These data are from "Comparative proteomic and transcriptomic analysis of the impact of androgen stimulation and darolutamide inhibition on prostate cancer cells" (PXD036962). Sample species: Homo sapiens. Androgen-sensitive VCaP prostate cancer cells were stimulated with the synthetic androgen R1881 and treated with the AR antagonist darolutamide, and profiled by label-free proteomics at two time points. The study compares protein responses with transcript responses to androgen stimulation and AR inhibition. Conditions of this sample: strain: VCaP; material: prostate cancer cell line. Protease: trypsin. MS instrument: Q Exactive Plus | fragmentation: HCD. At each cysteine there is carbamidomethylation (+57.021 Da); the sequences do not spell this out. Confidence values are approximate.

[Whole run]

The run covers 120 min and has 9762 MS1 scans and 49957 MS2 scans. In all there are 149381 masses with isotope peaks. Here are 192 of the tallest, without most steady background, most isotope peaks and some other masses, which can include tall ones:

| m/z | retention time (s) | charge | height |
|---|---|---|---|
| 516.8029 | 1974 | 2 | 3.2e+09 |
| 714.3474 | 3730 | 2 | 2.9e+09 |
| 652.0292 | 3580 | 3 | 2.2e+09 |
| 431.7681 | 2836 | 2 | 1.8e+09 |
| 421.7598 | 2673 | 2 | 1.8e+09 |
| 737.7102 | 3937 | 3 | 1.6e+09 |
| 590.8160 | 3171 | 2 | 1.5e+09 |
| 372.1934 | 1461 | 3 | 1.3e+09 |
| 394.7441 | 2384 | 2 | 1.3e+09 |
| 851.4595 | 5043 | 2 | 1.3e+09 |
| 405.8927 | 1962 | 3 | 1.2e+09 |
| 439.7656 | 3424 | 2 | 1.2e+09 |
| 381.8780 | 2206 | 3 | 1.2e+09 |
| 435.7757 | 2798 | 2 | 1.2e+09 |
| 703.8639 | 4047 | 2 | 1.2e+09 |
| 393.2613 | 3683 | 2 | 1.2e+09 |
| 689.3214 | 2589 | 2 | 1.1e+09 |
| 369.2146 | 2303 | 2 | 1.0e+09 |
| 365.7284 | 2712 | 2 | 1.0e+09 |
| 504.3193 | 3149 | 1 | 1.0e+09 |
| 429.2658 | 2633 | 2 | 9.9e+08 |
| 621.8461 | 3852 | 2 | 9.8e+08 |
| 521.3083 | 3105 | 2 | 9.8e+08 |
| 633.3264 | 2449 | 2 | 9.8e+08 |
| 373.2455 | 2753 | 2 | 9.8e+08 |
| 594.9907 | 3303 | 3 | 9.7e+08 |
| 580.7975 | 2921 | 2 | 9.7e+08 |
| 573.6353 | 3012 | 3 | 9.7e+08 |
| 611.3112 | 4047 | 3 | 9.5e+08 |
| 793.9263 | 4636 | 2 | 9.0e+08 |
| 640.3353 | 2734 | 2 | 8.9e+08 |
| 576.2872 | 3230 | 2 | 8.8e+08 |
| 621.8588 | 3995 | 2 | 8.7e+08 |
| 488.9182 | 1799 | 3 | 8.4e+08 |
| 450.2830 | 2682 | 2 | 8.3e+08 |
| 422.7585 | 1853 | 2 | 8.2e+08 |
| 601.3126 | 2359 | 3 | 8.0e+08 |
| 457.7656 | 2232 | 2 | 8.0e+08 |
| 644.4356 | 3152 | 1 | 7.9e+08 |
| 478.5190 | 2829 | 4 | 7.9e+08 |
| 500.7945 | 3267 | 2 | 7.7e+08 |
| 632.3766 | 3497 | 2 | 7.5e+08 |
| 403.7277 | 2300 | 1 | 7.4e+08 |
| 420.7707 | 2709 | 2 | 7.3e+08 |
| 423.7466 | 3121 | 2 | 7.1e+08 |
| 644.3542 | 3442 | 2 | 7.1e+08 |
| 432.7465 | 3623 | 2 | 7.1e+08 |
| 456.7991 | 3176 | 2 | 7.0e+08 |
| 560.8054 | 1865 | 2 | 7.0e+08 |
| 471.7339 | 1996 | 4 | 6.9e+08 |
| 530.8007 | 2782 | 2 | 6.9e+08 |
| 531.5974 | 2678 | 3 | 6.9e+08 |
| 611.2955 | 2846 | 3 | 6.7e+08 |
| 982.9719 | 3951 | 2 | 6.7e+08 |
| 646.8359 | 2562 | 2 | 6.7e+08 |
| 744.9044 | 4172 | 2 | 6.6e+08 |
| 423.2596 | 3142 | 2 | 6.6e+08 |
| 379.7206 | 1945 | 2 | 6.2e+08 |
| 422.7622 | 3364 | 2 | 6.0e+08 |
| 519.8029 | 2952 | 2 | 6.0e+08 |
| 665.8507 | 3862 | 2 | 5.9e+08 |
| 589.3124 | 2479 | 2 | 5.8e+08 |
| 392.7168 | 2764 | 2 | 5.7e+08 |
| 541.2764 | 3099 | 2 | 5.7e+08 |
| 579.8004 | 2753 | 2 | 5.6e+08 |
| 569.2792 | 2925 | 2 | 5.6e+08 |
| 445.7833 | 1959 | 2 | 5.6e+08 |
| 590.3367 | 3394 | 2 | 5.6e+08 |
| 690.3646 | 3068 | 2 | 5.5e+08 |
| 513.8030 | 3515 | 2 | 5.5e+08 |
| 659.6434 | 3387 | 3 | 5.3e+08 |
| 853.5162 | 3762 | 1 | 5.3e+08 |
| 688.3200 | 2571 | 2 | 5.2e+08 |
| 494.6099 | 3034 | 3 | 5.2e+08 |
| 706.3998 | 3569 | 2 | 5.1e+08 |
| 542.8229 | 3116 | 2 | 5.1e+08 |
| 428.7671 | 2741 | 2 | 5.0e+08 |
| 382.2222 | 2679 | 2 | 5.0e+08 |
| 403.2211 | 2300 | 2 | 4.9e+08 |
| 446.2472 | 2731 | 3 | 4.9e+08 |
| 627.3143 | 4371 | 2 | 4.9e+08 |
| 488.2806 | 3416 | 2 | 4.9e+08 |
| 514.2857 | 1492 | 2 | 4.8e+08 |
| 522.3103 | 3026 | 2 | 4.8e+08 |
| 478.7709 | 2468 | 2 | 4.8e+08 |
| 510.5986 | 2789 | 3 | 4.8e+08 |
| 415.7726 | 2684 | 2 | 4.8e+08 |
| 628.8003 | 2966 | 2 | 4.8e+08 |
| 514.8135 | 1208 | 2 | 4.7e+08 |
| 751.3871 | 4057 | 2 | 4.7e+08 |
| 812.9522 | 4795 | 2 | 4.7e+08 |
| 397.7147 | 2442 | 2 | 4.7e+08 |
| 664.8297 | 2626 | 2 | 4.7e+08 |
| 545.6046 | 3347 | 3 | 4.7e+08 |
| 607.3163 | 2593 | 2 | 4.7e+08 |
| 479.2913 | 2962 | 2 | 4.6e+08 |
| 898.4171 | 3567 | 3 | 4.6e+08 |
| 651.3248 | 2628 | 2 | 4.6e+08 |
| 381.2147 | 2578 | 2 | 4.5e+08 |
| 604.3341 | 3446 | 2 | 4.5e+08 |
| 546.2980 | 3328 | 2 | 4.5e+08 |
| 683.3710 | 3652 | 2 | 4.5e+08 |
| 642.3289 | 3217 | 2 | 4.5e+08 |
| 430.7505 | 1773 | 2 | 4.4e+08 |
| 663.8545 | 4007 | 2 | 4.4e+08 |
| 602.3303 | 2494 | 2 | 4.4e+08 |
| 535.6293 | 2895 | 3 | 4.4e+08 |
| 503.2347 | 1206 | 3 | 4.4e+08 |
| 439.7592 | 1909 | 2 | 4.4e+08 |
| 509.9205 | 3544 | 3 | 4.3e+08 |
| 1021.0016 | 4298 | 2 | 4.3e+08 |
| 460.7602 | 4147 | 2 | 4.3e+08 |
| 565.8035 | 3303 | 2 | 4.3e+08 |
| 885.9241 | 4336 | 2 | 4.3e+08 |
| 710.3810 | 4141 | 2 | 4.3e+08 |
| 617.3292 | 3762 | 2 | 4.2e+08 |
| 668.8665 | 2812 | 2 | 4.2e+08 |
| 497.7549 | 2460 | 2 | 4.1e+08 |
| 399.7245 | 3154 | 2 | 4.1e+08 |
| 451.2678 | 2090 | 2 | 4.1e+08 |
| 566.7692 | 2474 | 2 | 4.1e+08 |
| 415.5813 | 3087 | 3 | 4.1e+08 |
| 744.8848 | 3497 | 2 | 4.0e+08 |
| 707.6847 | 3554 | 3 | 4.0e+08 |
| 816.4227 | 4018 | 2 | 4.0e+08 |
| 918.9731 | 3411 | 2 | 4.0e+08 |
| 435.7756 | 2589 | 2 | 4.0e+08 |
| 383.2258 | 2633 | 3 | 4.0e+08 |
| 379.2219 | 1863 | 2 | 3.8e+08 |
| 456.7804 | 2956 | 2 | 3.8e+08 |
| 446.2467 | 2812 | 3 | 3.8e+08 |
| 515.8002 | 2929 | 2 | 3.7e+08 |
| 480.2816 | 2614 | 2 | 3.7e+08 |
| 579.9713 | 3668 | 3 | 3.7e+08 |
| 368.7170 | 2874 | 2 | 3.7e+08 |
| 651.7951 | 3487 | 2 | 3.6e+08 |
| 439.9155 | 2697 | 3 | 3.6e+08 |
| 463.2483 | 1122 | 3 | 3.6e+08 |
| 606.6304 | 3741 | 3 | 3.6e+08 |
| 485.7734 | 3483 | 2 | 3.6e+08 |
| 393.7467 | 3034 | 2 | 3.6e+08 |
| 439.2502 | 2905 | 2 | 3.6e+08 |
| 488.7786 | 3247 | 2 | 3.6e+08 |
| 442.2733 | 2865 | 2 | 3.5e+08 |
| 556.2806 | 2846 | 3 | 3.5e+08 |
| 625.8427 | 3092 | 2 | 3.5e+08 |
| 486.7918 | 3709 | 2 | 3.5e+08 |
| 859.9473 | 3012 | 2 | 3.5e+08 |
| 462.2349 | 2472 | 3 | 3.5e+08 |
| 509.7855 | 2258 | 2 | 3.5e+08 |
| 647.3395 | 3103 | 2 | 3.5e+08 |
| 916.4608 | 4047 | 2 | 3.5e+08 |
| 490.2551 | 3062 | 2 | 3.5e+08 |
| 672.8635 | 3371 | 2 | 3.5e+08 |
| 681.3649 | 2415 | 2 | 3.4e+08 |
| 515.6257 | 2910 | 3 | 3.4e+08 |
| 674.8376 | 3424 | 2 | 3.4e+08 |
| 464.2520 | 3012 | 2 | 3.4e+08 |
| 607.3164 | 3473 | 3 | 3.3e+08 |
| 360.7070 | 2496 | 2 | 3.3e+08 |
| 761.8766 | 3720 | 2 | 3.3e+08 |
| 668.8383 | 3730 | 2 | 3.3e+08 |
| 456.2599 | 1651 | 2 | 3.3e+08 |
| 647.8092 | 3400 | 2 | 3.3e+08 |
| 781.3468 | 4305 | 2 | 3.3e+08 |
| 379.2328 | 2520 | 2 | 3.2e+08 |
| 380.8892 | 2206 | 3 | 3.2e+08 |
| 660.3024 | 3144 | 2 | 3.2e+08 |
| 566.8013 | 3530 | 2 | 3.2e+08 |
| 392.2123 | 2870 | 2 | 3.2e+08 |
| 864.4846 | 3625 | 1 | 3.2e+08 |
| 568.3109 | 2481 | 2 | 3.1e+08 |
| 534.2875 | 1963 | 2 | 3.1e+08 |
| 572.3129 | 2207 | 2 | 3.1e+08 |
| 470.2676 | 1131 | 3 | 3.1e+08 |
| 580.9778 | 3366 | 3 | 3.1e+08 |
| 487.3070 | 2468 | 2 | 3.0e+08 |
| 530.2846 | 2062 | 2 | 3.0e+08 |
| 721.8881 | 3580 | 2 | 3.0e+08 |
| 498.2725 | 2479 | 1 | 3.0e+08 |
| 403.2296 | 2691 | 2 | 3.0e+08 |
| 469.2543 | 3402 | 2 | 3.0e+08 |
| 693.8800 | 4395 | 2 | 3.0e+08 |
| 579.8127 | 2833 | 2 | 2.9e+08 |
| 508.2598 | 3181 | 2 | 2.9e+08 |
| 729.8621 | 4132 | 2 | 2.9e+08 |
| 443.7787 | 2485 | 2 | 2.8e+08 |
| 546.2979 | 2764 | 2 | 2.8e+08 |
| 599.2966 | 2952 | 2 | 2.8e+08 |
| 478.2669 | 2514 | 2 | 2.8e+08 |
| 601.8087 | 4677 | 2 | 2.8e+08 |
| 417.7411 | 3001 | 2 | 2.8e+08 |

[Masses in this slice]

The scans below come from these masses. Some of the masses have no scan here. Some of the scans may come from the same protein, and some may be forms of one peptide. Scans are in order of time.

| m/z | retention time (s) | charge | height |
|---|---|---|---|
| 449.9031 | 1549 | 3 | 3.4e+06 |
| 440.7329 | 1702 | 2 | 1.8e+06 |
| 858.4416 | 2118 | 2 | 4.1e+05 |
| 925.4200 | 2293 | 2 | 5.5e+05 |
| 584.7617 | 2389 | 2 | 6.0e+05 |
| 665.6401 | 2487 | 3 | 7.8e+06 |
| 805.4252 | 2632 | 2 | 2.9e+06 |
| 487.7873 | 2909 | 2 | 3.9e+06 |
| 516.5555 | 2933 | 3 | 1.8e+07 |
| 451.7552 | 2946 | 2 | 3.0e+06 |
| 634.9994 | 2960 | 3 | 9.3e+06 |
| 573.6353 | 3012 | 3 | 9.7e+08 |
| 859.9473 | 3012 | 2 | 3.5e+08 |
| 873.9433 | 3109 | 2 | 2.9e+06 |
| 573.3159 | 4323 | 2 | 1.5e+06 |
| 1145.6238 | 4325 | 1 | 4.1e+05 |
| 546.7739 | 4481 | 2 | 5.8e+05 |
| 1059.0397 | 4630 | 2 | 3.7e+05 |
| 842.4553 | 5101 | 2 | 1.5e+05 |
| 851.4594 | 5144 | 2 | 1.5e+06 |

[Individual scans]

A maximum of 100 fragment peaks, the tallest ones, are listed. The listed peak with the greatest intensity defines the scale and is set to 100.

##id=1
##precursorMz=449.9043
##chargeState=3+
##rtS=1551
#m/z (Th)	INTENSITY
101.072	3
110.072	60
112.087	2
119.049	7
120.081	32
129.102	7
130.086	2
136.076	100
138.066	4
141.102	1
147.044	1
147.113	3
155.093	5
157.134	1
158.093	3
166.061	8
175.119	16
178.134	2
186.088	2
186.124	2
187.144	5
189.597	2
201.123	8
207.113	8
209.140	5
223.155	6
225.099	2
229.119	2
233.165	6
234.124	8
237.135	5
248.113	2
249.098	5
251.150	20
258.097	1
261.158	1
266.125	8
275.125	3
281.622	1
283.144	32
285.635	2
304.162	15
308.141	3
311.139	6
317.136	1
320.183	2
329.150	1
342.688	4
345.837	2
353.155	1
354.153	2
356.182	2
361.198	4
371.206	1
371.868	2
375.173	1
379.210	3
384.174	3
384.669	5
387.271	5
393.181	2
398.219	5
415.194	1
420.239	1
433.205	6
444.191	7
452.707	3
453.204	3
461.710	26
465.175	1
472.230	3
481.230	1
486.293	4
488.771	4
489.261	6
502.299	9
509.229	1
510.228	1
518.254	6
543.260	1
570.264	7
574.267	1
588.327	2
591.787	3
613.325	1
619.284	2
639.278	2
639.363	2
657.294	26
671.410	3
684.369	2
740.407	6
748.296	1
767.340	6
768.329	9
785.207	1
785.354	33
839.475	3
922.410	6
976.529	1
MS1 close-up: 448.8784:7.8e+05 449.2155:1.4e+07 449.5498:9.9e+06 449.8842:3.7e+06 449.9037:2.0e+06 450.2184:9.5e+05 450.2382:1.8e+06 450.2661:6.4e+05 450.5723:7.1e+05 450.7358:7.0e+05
Peptide: SFHHVTHDLVR, almost certain
Peaks accounted for:
mz,ion
110.072,immonium H
112.087,immonium R-17
120.081,immonium F
158.093,y1-17
175.119,y1
207.113,a2
320.183,y5(2+)
354.153,b3-18
371.868,y9(3+)
387.271,y3
420.239,y7(2+)
481.230,a4
488.771,y8(2+)
502.299,y4
509.229,b4
639.363,y5
740.407,y6
839.475,y7
976.529,y8
Probable second peptide in the scan: YFLHQSHEER, 3+, precursor 449.22. Ions: y2 304.162, b2 311.139, y3 433.205, y4 570.264, y5 657.294, y6 785.354, y7 922.410

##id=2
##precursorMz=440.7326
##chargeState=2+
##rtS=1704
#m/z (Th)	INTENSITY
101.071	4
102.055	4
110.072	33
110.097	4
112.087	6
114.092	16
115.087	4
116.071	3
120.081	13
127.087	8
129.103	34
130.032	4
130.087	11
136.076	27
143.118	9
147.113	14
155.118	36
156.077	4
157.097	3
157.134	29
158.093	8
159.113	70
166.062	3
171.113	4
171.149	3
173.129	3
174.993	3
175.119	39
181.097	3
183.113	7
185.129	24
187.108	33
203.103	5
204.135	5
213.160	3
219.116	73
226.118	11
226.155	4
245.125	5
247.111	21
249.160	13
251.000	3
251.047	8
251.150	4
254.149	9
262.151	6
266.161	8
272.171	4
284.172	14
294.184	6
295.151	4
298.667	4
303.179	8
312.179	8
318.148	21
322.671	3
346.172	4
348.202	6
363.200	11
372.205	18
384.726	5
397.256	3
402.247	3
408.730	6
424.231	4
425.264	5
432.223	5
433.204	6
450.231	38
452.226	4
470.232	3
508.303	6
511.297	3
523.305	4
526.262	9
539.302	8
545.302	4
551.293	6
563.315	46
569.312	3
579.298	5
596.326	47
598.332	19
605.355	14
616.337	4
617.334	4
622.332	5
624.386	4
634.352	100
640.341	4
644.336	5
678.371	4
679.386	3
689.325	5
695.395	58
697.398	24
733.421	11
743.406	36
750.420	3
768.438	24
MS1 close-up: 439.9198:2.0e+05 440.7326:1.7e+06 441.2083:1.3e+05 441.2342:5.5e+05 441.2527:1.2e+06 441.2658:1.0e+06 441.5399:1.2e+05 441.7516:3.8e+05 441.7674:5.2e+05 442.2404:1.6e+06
Peptide: M(+15.99)VALSTSR, almost certain
Peaks accounted for:
mz,ion
112.087,immonium R-17
158.093,y1-17
175.119,y1
183.113,b2-64
219.116,a2
245.125,y2-17
247.111,b2
254.149,b3-64
262.151,y2
318.148,b3
346.172,y3-17
363.200,y3
408.730,precursor-64(2+)
432.223,precursor-17(2+)
433.204,y4-17
450.231,y4
545.302,y5-18
563.315,y5
616.337,y6-18
634.352,y6
733.421,y7

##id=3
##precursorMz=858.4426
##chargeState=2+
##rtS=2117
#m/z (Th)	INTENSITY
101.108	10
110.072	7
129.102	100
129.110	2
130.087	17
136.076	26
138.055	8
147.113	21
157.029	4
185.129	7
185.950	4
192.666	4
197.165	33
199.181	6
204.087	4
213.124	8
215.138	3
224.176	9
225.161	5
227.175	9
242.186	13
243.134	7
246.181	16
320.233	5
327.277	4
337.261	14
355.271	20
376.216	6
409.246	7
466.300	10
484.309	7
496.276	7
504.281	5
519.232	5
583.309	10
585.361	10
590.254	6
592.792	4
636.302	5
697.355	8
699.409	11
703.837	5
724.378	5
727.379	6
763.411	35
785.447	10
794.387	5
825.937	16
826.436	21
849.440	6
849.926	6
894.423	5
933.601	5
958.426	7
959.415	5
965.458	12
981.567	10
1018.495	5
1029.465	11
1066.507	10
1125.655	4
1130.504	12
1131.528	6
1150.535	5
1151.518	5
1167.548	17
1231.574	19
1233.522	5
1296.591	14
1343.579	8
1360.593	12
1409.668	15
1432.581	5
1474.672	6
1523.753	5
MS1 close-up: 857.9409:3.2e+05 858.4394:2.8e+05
Peptide: KLIETTANM(+15.99)NSSYVK isolated at M+1, almost certain
Peaks accounted for:
mz,ion
101.108,a1
129.102,y1-18
130.087,y1-17
136.076,immonium Y
147.113,y1
224.176,b2-18
225.161,b2-17
242.186,b2
246.181,y2
327.277,a3
337.261,b3-18
355.271,b3
409.246,y3
466.300,b4-18
484.309,b4
496.276,y4
583.309,y5
585.361,b5
697.355,y6
825.937,precursor-64(2+)
826.436,precursor-64(2+) 13C
958.426,y8
1029.465,y9
1130.504,y10
1231.574,y11
1343.579,y12-17
1360.593,y12

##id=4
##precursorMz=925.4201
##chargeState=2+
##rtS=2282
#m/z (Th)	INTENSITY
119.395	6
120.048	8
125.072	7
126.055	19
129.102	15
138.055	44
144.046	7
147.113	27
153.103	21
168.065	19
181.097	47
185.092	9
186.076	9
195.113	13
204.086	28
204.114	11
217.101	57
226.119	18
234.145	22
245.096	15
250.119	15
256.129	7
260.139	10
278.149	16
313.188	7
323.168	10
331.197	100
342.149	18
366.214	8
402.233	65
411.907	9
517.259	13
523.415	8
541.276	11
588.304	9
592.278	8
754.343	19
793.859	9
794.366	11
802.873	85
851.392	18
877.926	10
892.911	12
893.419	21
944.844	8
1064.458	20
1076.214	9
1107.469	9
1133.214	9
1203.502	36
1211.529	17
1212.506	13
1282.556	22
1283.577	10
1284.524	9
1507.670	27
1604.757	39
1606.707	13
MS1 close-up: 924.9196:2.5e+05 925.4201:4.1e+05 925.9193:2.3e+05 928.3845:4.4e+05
Peptide: M(+15.99)PPPQAFTCNTADAPSK isolated at M+1, almost certain
Peaks accounted for:
mz,ion
120.048,a1
129.102,y1-18
147.113,y1
181.097,b2-64
185.092,int PS
195.113,int PP
217.101,a2
226.119,int PQ
234.145,y2
245.096,b2
256.129,int APS
278.149,b3-64
313.188,y3-18
323.168,int PPQ
331.197,y3
342.149,b3
402.233,y4
517.259,y5
541.276,int PPQAF
588.304,y6
754.343,y14(2+)
793.859,y15-18(2+)
794.366,y15-17(2+)
802.873,y15(2+)
851.392,y16(2+)
892.911,precursor-64(2+)
893.419,precursor-64(2+) 13C
1064.458,y10
1211.529,y11
1282.556,y12
1507.670,y14
1604.757,y15

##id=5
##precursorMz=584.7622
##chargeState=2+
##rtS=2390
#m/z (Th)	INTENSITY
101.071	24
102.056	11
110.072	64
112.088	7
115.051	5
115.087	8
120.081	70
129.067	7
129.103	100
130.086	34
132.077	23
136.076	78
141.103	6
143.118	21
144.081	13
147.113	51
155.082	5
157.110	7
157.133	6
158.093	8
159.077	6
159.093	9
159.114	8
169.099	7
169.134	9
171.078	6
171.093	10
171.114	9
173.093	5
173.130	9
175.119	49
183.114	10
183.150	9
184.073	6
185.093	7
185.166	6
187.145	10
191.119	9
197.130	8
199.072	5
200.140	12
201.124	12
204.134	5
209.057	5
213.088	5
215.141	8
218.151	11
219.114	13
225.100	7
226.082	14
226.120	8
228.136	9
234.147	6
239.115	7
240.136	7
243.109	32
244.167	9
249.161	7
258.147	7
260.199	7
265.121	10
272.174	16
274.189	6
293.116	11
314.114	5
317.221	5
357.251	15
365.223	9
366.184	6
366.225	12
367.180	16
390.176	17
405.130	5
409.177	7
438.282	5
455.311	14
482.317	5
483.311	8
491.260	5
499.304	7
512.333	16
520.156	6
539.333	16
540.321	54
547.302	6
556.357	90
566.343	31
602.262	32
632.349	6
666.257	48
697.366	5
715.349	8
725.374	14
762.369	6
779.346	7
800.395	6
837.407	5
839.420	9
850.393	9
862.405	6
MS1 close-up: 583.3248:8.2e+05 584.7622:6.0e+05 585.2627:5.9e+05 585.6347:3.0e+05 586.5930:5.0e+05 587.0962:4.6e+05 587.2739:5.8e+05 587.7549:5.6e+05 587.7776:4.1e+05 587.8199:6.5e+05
Peptide: NQFIPCM(+15.99)DK, almost certain
Peaks accounted for:
mz,ion
101.071,immonium Q
120.081,immonium F
129.103,y1-18
130.086,y1-17
147.113,y1
225.100,b2-18
226.082,b2-17
243.109,b2
390.176,b3
409.177,y3
602.262,y5-64
666.257,y5
715.349,y6-64
779.346,y6

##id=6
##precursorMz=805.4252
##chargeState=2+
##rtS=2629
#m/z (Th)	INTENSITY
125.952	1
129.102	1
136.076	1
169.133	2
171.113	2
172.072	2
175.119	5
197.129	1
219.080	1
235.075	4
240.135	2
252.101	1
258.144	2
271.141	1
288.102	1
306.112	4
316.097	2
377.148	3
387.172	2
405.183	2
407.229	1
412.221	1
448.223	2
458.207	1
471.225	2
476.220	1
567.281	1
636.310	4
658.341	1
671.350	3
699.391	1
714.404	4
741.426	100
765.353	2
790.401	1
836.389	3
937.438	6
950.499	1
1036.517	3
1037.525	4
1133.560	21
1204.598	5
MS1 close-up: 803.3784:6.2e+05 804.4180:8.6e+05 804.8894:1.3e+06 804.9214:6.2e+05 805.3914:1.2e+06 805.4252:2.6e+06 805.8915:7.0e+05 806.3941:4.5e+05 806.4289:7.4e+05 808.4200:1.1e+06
Peptide: unidentified
Several fragments fit a peptide of similar m/z: VASM(+15.99)APVTAEGFQER, 2+, precursor 804.89. Ions: b2 171.113, y1 175.119, b3 258.144, b4 405.183, b5 476.220, y5 636.310, y6 765.353, y7 836.389, y8 937.438, y10 1133.560, y11 1204.598

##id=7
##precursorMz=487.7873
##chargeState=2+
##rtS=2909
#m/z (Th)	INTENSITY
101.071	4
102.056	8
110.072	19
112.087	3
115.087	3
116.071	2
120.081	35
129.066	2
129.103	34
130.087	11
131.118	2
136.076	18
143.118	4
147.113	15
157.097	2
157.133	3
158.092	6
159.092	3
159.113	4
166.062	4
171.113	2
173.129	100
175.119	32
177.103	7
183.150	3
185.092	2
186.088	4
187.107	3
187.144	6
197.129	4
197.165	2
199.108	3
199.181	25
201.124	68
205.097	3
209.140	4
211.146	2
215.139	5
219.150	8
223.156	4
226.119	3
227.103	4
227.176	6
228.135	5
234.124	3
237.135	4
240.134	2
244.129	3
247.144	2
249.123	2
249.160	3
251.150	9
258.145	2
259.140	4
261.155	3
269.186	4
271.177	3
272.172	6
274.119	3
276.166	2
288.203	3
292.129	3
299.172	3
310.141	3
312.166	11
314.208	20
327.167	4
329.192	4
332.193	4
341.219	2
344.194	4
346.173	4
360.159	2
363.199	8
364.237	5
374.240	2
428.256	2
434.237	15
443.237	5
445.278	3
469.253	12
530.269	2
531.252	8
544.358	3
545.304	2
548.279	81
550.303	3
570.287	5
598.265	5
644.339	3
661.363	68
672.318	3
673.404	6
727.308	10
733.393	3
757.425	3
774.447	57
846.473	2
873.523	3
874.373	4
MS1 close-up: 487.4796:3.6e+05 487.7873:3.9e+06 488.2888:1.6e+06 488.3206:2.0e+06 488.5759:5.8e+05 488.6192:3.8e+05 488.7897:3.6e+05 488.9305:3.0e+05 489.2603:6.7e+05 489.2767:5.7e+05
Peptide: SLLINASTR, almost certain
Peaks accounted for:
mz,ion
112.087,immonium R-17
158.092,y1-17
173.129,a2
175.119,y1
186.088,int NA
199.181,int LL-28
201.124,b2
227.176,int LL
228.135,int IN
259.140,y2-17
276.166,y2
299.172,int INA
314.208,b3
341.219,int LIN
346.173,y3-17
363.199,y3
434.237,y4
530.269,y5-18
531.252,y5-17
548.279,y5
644.339,y6-17
661.363,y6
757.425,y7-17
774.447,y7

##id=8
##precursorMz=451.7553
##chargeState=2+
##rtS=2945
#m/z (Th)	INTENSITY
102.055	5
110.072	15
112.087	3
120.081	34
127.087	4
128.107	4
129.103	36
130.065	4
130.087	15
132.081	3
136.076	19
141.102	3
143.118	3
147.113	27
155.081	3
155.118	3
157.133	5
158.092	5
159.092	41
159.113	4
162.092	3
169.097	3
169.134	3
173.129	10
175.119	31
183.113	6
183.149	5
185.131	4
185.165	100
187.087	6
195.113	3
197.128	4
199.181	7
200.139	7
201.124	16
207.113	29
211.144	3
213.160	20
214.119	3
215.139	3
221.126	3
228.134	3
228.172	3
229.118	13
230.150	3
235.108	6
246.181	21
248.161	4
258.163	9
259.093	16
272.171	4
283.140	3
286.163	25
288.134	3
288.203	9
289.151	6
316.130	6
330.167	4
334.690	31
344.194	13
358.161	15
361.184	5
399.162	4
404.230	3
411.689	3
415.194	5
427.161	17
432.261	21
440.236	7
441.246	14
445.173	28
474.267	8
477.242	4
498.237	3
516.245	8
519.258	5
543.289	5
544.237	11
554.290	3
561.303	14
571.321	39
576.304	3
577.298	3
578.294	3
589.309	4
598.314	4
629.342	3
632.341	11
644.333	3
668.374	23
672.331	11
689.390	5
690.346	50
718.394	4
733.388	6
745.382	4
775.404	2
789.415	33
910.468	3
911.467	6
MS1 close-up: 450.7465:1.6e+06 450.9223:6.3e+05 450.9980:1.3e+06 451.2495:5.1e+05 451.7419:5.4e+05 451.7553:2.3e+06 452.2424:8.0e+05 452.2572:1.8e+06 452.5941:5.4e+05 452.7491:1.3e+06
Peptide: IVEEWVK, almost certain
Peaks accounted for:
mz,ion
102.055,immonium E
129.103,y1-18
130.087,y1-17
147.113,y1
159.092,immonium W
185.165,a2
213.160,b2
228.172,y2-18
246.181,y2
358.161,int VEE
427.161,int EEW-18
432.261,y3
445.173,int EEW
543.289,y4-18
544.237,int VEEW
561.303,y4
672.331,y5-18
690.346,y5
789.415,y6

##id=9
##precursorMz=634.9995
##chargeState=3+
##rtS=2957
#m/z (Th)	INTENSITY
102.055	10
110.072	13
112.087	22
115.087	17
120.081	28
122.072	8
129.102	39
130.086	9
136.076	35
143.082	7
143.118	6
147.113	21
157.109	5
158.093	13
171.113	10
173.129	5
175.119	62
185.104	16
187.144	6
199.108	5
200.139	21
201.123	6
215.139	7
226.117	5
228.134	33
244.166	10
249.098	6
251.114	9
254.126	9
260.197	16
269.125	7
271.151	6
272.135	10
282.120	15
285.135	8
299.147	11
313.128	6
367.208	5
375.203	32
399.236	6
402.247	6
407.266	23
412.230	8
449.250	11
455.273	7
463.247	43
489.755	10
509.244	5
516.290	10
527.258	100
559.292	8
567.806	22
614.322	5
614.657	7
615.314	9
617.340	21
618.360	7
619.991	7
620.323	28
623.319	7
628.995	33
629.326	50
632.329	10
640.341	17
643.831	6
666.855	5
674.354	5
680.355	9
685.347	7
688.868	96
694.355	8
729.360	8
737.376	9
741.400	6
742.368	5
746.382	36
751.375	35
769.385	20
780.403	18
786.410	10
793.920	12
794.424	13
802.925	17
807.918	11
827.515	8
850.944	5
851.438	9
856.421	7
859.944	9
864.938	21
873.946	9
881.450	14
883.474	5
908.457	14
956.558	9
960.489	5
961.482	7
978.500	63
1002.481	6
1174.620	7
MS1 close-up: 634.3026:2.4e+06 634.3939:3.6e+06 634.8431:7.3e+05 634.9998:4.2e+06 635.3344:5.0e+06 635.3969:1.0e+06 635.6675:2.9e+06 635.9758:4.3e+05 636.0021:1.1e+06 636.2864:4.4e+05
Peptide: (+27.99)-RNLDIERPTYTNLNR, highly likely
Peaks accounted for:
mz,ion
102.055,immonium E
112.087,immonium R-17
136.076,immonium Y
157.109,a1
158.093,y1-17
171.113,int PT-28
175.119,y1
185.104,b1
199.108,int PT
200.139,int NL-28
228.134,int NL
271.151,a2
272.135,y2-17
282.120,b2-17
299.147,b2
399.236,int IER
402.247,y3
412.230,b3
463.247,b7(2+)
489.755,y8(2+)
509.244,b4-18
516.290,y4
527.258,b4
559.292,y9-17(2+)
567.806,y9(2+)
617.340,y5
623.319,b5-17
628.995,precursor-18(3+)
629.326,precursor-17(3+)
632.329,y10(2+)
640.341,b5
643.831,b10(2+)
680.355,y11-17(2+)
685.347,b11-18(2+)
688.868,y11(2+)
694.355,b11(2+)
737.376,y12-18(2+)
742.368,b12-18(2+)
746.382,y12(2+)
751.375,b12(2+)
769.385,b6
780.403,y6
793.920,y13-18(2+)
794.424,y13-18(2+) 13C
802.925,y13(2+)
807.918,b13(2+)
850.944,y14-18(2+)
851.438,y14-17(2+)
856.421,b14-17(2+)
859.944,y14(2+)
864.938,b14(2+)
881.450,y7
908.457,b7-17
960.489,y8-18
961.482,y8-17
978.500,y8

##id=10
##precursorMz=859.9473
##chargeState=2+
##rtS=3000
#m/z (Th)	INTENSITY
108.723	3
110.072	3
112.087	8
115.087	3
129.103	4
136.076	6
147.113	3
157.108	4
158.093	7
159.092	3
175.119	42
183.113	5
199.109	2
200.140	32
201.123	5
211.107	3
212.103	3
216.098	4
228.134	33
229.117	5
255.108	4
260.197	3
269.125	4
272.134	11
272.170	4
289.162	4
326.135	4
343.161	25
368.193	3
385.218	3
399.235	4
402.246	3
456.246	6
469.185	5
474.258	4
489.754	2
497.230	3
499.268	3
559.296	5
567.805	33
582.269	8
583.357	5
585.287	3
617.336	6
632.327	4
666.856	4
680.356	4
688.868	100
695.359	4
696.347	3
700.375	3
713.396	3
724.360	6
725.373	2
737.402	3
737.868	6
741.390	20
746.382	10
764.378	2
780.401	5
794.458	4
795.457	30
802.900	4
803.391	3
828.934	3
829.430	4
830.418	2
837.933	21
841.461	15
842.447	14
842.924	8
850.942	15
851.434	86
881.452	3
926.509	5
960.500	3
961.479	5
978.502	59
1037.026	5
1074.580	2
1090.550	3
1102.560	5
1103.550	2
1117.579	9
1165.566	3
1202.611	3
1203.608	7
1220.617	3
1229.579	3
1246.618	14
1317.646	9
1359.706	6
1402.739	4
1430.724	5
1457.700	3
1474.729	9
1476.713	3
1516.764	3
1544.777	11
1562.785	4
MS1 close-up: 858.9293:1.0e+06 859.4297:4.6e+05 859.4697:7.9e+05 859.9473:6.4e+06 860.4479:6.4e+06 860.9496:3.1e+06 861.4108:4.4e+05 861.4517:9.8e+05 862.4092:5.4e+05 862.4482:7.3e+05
Relative to scan 9, the neutral mass is about 184.10 Da lighter. The peaks in common include scan 9's y6, y7, y8, y8(2+), y9(2+), y10(2+), y11(2+) and y12(2+). Moved by the same mass: that scan's b3 to 228.134 (b2 here), b4 to 343.161 (b3 here), b5 to 456.246 (b4 here), b6 to 585.287 (b5 here).
Peptide: NLDIERPTYTNLNR, almost certain
Peaks accounted for:
mz,ion
112.087,immonium R-17
136.076,immonium Y
157.108,y1-18
158.093,y1-17
175.119,y1
199.109,int PT
200.140,a2
201.123,int LD-28
211.107,b2-17
216.098,int TN
228.134,b2
229.117,int LD
272.134,y2-17
289.162,y2
326.135,b3-17
343.161,b3
385.218,y3-17
399.235,int IER
402.246,y3
456.246,b4
489.754,y8(2+)
499.268,y4-17
559.296,y9-17(2+)
567.805,y9(2+)
585.287,b5
617.336,y5
632.327,y10(2+)
680.356,y11-17(2+)
688.868,y11(2+)
713.396,a6
724.360,b6-17
737.868,y12-17(2+)
741.390,b6
746.382,y12(2+)
764.378,b13-17(2+)
780.401,y6
850.942,precursor-18(2+)
851.434,precursor-17(2+)
881.452,y7
960.500,y8-18
961.479,y8-17
978.502,y8
1102.560,b9
1117.579,y9-17
1203.608,b10
1246.618,y10-17
1317.646,b11
1359.706,y11-17
1402.739,a12
1430.724,b12
1474.729,y12-17
1544.777,b13

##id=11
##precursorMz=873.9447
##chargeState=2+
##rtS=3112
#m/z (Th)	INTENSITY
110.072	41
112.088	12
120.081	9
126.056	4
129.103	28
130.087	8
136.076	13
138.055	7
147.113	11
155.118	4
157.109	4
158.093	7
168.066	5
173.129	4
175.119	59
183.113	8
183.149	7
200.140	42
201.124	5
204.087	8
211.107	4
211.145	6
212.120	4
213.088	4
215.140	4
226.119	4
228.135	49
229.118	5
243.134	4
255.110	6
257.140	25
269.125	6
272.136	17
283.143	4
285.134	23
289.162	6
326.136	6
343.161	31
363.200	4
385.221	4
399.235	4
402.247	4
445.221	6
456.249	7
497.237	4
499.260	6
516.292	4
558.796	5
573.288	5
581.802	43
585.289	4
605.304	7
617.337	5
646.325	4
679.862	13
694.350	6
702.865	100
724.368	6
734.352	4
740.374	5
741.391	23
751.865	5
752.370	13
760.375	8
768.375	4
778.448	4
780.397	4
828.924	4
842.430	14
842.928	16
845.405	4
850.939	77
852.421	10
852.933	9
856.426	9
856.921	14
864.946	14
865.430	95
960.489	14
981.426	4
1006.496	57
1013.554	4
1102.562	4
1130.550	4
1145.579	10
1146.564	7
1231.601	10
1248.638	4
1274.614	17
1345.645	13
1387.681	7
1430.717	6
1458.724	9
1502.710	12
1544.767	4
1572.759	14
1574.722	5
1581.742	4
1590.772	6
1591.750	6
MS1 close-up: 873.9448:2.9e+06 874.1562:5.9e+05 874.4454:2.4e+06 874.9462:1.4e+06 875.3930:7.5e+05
Against scan 10, the neutral mass is about 27.99 Da heavier. The peaks in common include that scan's b4, b5, b6, y1, y2, y3, y5 and y6. Moved by the same mass: scan 10's b9 to 1130.550, b10 to 1231.601, b11 to 1345.645, b12 to 1458.724, b13 to 1572.759.
Peptide: NLDIERPT(+27.99)YTNLNR, highly likely
Peaks accounted for:
mz,ion
112.088,immonium R-17
136.076,immonium Y
157.109,y1-18
158.093,y1-17
175.119,y1
200.140,a2
201.124,int LD-28
211.107,b2-17
215.140,int IE-28
228.135,b2
229.118,int LD
243.134,int IE
272.136,y2-17
289.162,y2
326.136,b3-17
343.161,b3
385.221,y3-17
399.235,int IER
402.247,y3
456.249,b4
499.260,y4-17
516.292,y4
573.288,y9-17(2+)
581.802,y9(2+)
585.289,b5
617.337,y5
646.325,y10(2+)
694.350,y11-17(2+)
702.865,y11(2+)
724.368,b6-17
741.391,b6
751.865,y12-17(2+)
760.375,y12(2+)
780.397,y6
864.946,precursor-18(2+)
865.430,precursor-17(2+)
1006.496,y8
1102.562,a9
1130.550,b9
1145.579,y9-17
1231.601,b10
1274.614,y10-17
1345.645,b11
1458.724,b12
1544.767,a13
1572.759,b13

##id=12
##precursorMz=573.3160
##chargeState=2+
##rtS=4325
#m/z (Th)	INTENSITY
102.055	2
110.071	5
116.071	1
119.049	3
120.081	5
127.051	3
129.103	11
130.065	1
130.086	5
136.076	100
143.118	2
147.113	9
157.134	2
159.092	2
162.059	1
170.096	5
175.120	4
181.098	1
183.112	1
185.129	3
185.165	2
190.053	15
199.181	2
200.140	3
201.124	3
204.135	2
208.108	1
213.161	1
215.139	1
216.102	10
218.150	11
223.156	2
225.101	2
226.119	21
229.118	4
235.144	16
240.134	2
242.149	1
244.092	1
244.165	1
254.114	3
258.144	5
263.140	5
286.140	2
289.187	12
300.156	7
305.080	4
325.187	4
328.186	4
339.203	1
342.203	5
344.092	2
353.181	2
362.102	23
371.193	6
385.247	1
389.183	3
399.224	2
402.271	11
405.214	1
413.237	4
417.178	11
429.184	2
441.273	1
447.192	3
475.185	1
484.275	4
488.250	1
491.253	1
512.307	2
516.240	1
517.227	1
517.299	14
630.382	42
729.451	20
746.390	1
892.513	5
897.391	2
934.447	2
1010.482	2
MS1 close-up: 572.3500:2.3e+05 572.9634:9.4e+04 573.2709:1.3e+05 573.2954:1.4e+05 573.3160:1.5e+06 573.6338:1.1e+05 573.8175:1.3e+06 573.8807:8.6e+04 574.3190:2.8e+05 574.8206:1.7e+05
Peptide: D(-18.01)GVYVLDLAAK, highly likely
Peaks accounted for:
mz,ion
127.051,a2
129.103,y1-18
130.086,y1-17
136.076,immonium Y
147.113,y1
157.134,int LA-28
185.129,int LA
185.165,int VL-28
200.140,y2-18
201.124,y2-17
213.161,int VL
218.150,y2
226.119,a3
229.118,int LD
235.144,int VY-28
254.114,b3
263.140,int VY
289.187,y3
300.156,int DLA
328.186,int VLD
342.203,int LDL
371.193,int DLAA
385.247,y4-17
389.183,a4
402.271,y4
413.237,int LDLA
417.178,b4
441.273,int VLDL
488.250,a5
491.253,int YVLD
516.240,b5
517.299,y5
630.382,y6
729.451,y7
892.513,y8

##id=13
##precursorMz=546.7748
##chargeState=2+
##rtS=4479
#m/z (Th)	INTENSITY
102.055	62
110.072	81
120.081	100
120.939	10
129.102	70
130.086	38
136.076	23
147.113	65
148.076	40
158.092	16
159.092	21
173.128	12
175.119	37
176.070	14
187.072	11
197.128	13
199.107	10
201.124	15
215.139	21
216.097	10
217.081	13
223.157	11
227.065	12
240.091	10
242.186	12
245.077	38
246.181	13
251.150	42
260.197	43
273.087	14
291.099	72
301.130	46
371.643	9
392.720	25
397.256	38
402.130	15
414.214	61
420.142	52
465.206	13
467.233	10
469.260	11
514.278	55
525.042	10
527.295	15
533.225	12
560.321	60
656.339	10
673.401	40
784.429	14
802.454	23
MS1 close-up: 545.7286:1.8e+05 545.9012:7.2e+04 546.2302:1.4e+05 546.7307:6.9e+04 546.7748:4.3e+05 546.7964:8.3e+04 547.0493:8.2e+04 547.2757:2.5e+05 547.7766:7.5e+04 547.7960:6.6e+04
Peptide: (+27.99)-FDELYHLK, highly likely
Peaks accounted for:
mz,ion
102.055,immonium E
110.072,immonium H
120.081,immonium F
129.102,y1-18
130.086,y1-17
136.076,immonium Y
147.113,y1
148.076,a1
176.070,b1
217.081,int DE-28
223.157,int HL-28
227.065,int DE-18
242.186,y2-18
245.077,int DE
251.150,int HL
260.197,y2
273.087,b2-18
291.099,b2
301.130,int YH
392.720,y6-18(2+)
397.256,y3
402.130,b3-18
414.214,int LYH
420.142,b3
527.295,int LYHL
533.225,b4
560.321,y4
673.401,y5
784.429,y6-18
802.454,y6

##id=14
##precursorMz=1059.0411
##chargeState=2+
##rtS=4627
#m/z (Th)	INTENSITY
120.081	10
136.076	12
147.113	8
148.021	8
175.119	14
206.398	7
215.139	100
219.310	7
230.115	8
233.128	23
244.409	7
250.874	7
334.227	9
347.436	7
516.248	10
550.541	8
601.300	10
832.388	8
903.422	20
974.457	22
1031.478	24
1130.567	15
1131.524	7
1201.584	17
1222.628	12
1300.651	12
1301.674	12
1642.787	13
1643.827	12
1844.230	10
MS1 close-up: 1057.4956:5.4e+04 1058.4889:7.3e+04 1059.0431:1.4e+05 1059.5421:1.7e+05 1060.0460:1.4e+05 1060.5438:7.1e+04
Peptide: AIEHAD(-18.01)GGVAAGVAVLDNPYPV, less likely / AIE(-18.01)HADGGVAAGVAVLDNPYPV, less likely
Fragments explained for the leading candidate:
mz,ion
136.076,immonium Y
215.139,y2
516.248,b12(2+)
601.300,b14(2+)
832.388,b9
903.422,b10
974.457,b11
1031.478,b12
1201.584,b14
1300.651,b15
1642.787,b18

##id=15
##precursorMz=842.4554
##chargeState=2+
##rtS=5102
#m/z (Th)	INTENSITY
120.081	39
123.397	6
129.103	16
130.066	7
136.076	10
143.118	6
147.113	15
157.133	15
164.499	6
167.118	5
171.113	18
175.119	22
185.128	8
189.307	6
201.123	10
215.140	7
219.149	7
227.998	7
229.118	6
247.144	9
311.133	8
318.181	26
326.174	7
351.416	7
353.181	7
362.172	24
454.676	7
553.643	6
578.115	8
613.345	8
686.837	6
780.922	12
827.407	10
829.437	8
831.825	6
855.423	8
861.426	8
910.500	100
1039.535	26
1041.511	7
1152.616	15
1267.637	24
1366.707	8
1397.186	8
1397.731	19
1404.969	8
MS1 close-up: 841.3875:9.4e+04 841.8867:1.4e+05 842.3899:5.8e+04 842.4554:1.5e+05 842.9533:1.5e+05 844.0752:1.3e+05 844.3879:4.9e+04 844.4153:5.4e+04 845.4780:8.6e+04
Peptide: AVFVDLEPTVID(-18.01)EVR, more likely than not / AVFVDLEPTVIDE(-18.01)VR, less likely / AVFVDLEPT(-18.01)VIDEVR, less likely
Fragments explained for the leading candidate:
mz,ion
120.081,immonium F
143.118,a2
171.113,b2
175.119,y1
201.123,int TV
219.149,int VF-28
229.118,int DL
247.144,int VF
318.181,b3
362.172,int FVD
910.500,y8
1039.535,y9
1152.616,y10
1267.637,y11
1366.707,y12

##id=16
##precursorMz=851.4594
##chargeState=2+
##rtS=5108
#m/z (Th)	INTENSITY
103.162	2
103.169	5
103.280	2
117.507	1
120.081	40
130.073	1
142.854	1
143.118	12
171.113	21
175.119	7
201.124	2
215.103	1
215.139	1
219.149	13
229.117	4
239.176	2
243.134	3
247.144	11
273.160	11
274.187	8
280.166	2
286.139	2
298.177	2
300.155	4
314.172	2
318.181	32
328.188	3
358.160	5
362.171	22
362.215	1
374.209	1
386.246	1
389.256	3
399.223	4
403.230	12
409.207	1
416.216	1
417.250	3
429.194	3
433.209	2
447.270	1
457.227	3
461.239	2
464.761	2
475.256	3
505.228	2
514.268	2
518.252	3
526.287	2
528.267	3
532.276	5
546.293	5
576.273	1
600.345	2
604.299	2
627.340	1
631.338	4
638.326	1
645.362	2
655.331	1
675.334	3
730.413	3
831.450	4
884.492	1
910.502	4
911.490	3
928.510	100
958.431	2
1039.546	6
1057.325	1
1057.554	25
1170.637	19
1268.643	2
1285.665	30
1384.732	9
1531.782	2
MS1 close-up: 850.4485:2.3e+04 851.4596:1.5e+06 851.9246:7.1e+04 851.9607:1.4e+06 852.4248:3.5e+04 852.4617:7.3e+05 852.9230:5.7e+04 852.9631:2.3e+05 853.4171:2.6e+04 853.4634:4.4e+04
Peptide: AVFVDLEPTVIDEVR, almost certain
Peaks accounted for:
mz,ion
120.081,immonium F
143.118,a2
171.113,b2
175.119,y1
201.124,int TV
215.103,int VD
215.139,int LE-28
219.149,int VF-28
229.117,int DL
243.134,int LE
247.144,int VF
274.187,y2
280.166,int PTV-18
298.177,int PTV
318.181,b3
328.188,int VDL
358.160,int DLE
362.171,int FVD
389.256,a4
403.230,y3
417.250,b4
457.227,int VDLE
461.239,int VFVD
464.761,y8(2+)
475.256,int FVDL
514.268,b5-18
518.252,y4
526.287,int PTVID
532.276,b5
631.338,y5
645.362,b6
655.331,int PTVIDE
730.413,y6
831.450,y7
910.502,y8-18
911.490,y8-17
928.510,y8
1039.546,y9-18
1057.554,y9
1170.637,y10
1268.643,y11-17
1285.665,y11
1384.732,y12

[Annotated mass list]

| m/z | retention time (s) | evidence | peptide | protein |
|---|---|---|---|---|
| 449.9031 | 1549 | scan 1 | SFHHVTHDLVR | TRRAP |
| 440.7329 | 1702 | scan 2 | M(+15.99)VALSTSR | QTRT1 |
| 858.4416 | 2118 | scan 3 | KLIETTANM(+15.99)NSSYVK isolated at M+1 | ATRX |
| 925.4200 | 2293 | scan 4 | M(+15.99)PPPQAFTCNTADAPSK isolated at M+1 | RHOT1 |
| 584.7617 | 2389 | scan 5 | NQFIPCM(+15.99)DK | TRRAP |
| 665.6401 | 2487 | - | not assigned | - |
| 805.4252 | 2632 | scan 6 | not assigned | - |
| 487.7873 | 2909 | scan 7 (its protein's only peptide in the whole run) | SLLINASTR | FAM222B (rests on one peptide) |
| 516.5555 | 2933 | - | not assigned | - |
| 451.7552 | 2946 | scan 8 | IVEEWVK | TRRAP |
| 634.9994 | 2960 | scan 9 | (+27.99)-RNLDIERPTYTNLNR | TUBA1A (or a close relative) |
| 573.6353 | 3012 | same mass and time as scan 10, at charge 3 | NLDIERPTYTNLNR | TUBA1A (or a close relative) |
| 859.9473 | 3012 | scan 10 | NLDIERPTYTNLNR | TUBA1A (or a close relative) |
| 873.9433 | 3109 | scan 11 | NLDIERPT(+27.99)YTNLNR | TUBA1A (or a close relative) |
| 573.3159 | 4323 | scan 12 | D(-18.01)GVYVLDLAAK | ACLY |
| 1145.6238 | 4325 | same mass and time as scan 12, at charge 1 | D(-18.01)GVYVLDLAAK | ACLY |
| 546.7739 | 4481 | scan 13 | (+27.99)-FDELYHLK | DLGAP4 |
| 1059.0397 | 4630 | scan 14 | AIEHAD(-18.01)GGVAAGVAVLDNPYPV (only a guess) | GSS, if the peptide is right |
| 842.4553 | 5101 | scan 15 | AVFVDLEPTVID(-18.01)EVR (site uncertain) | TUBA1A (or a close relative) |
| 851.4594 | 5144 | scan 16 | AVFVDLEPTVIDEVR | TUBA1A (or a close relative) |

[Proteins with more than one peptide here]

- Scans 1, 5 and 8: 3 peptides of Transformation/transcription domain-associated protein (TRRAP, Q9Y4A5). These scans cover residues 345-353, 1237-1247 and 2370-2376 of its 3859 residues.
- Scans 9, 10, 11, 15 and 16: 3 peptides of Tubulin alpha-1A chain (TUBA1A, Q71U36). These scans cover residues 65-79 and 215-229 of its 451 residues. Each could also come from a close relative.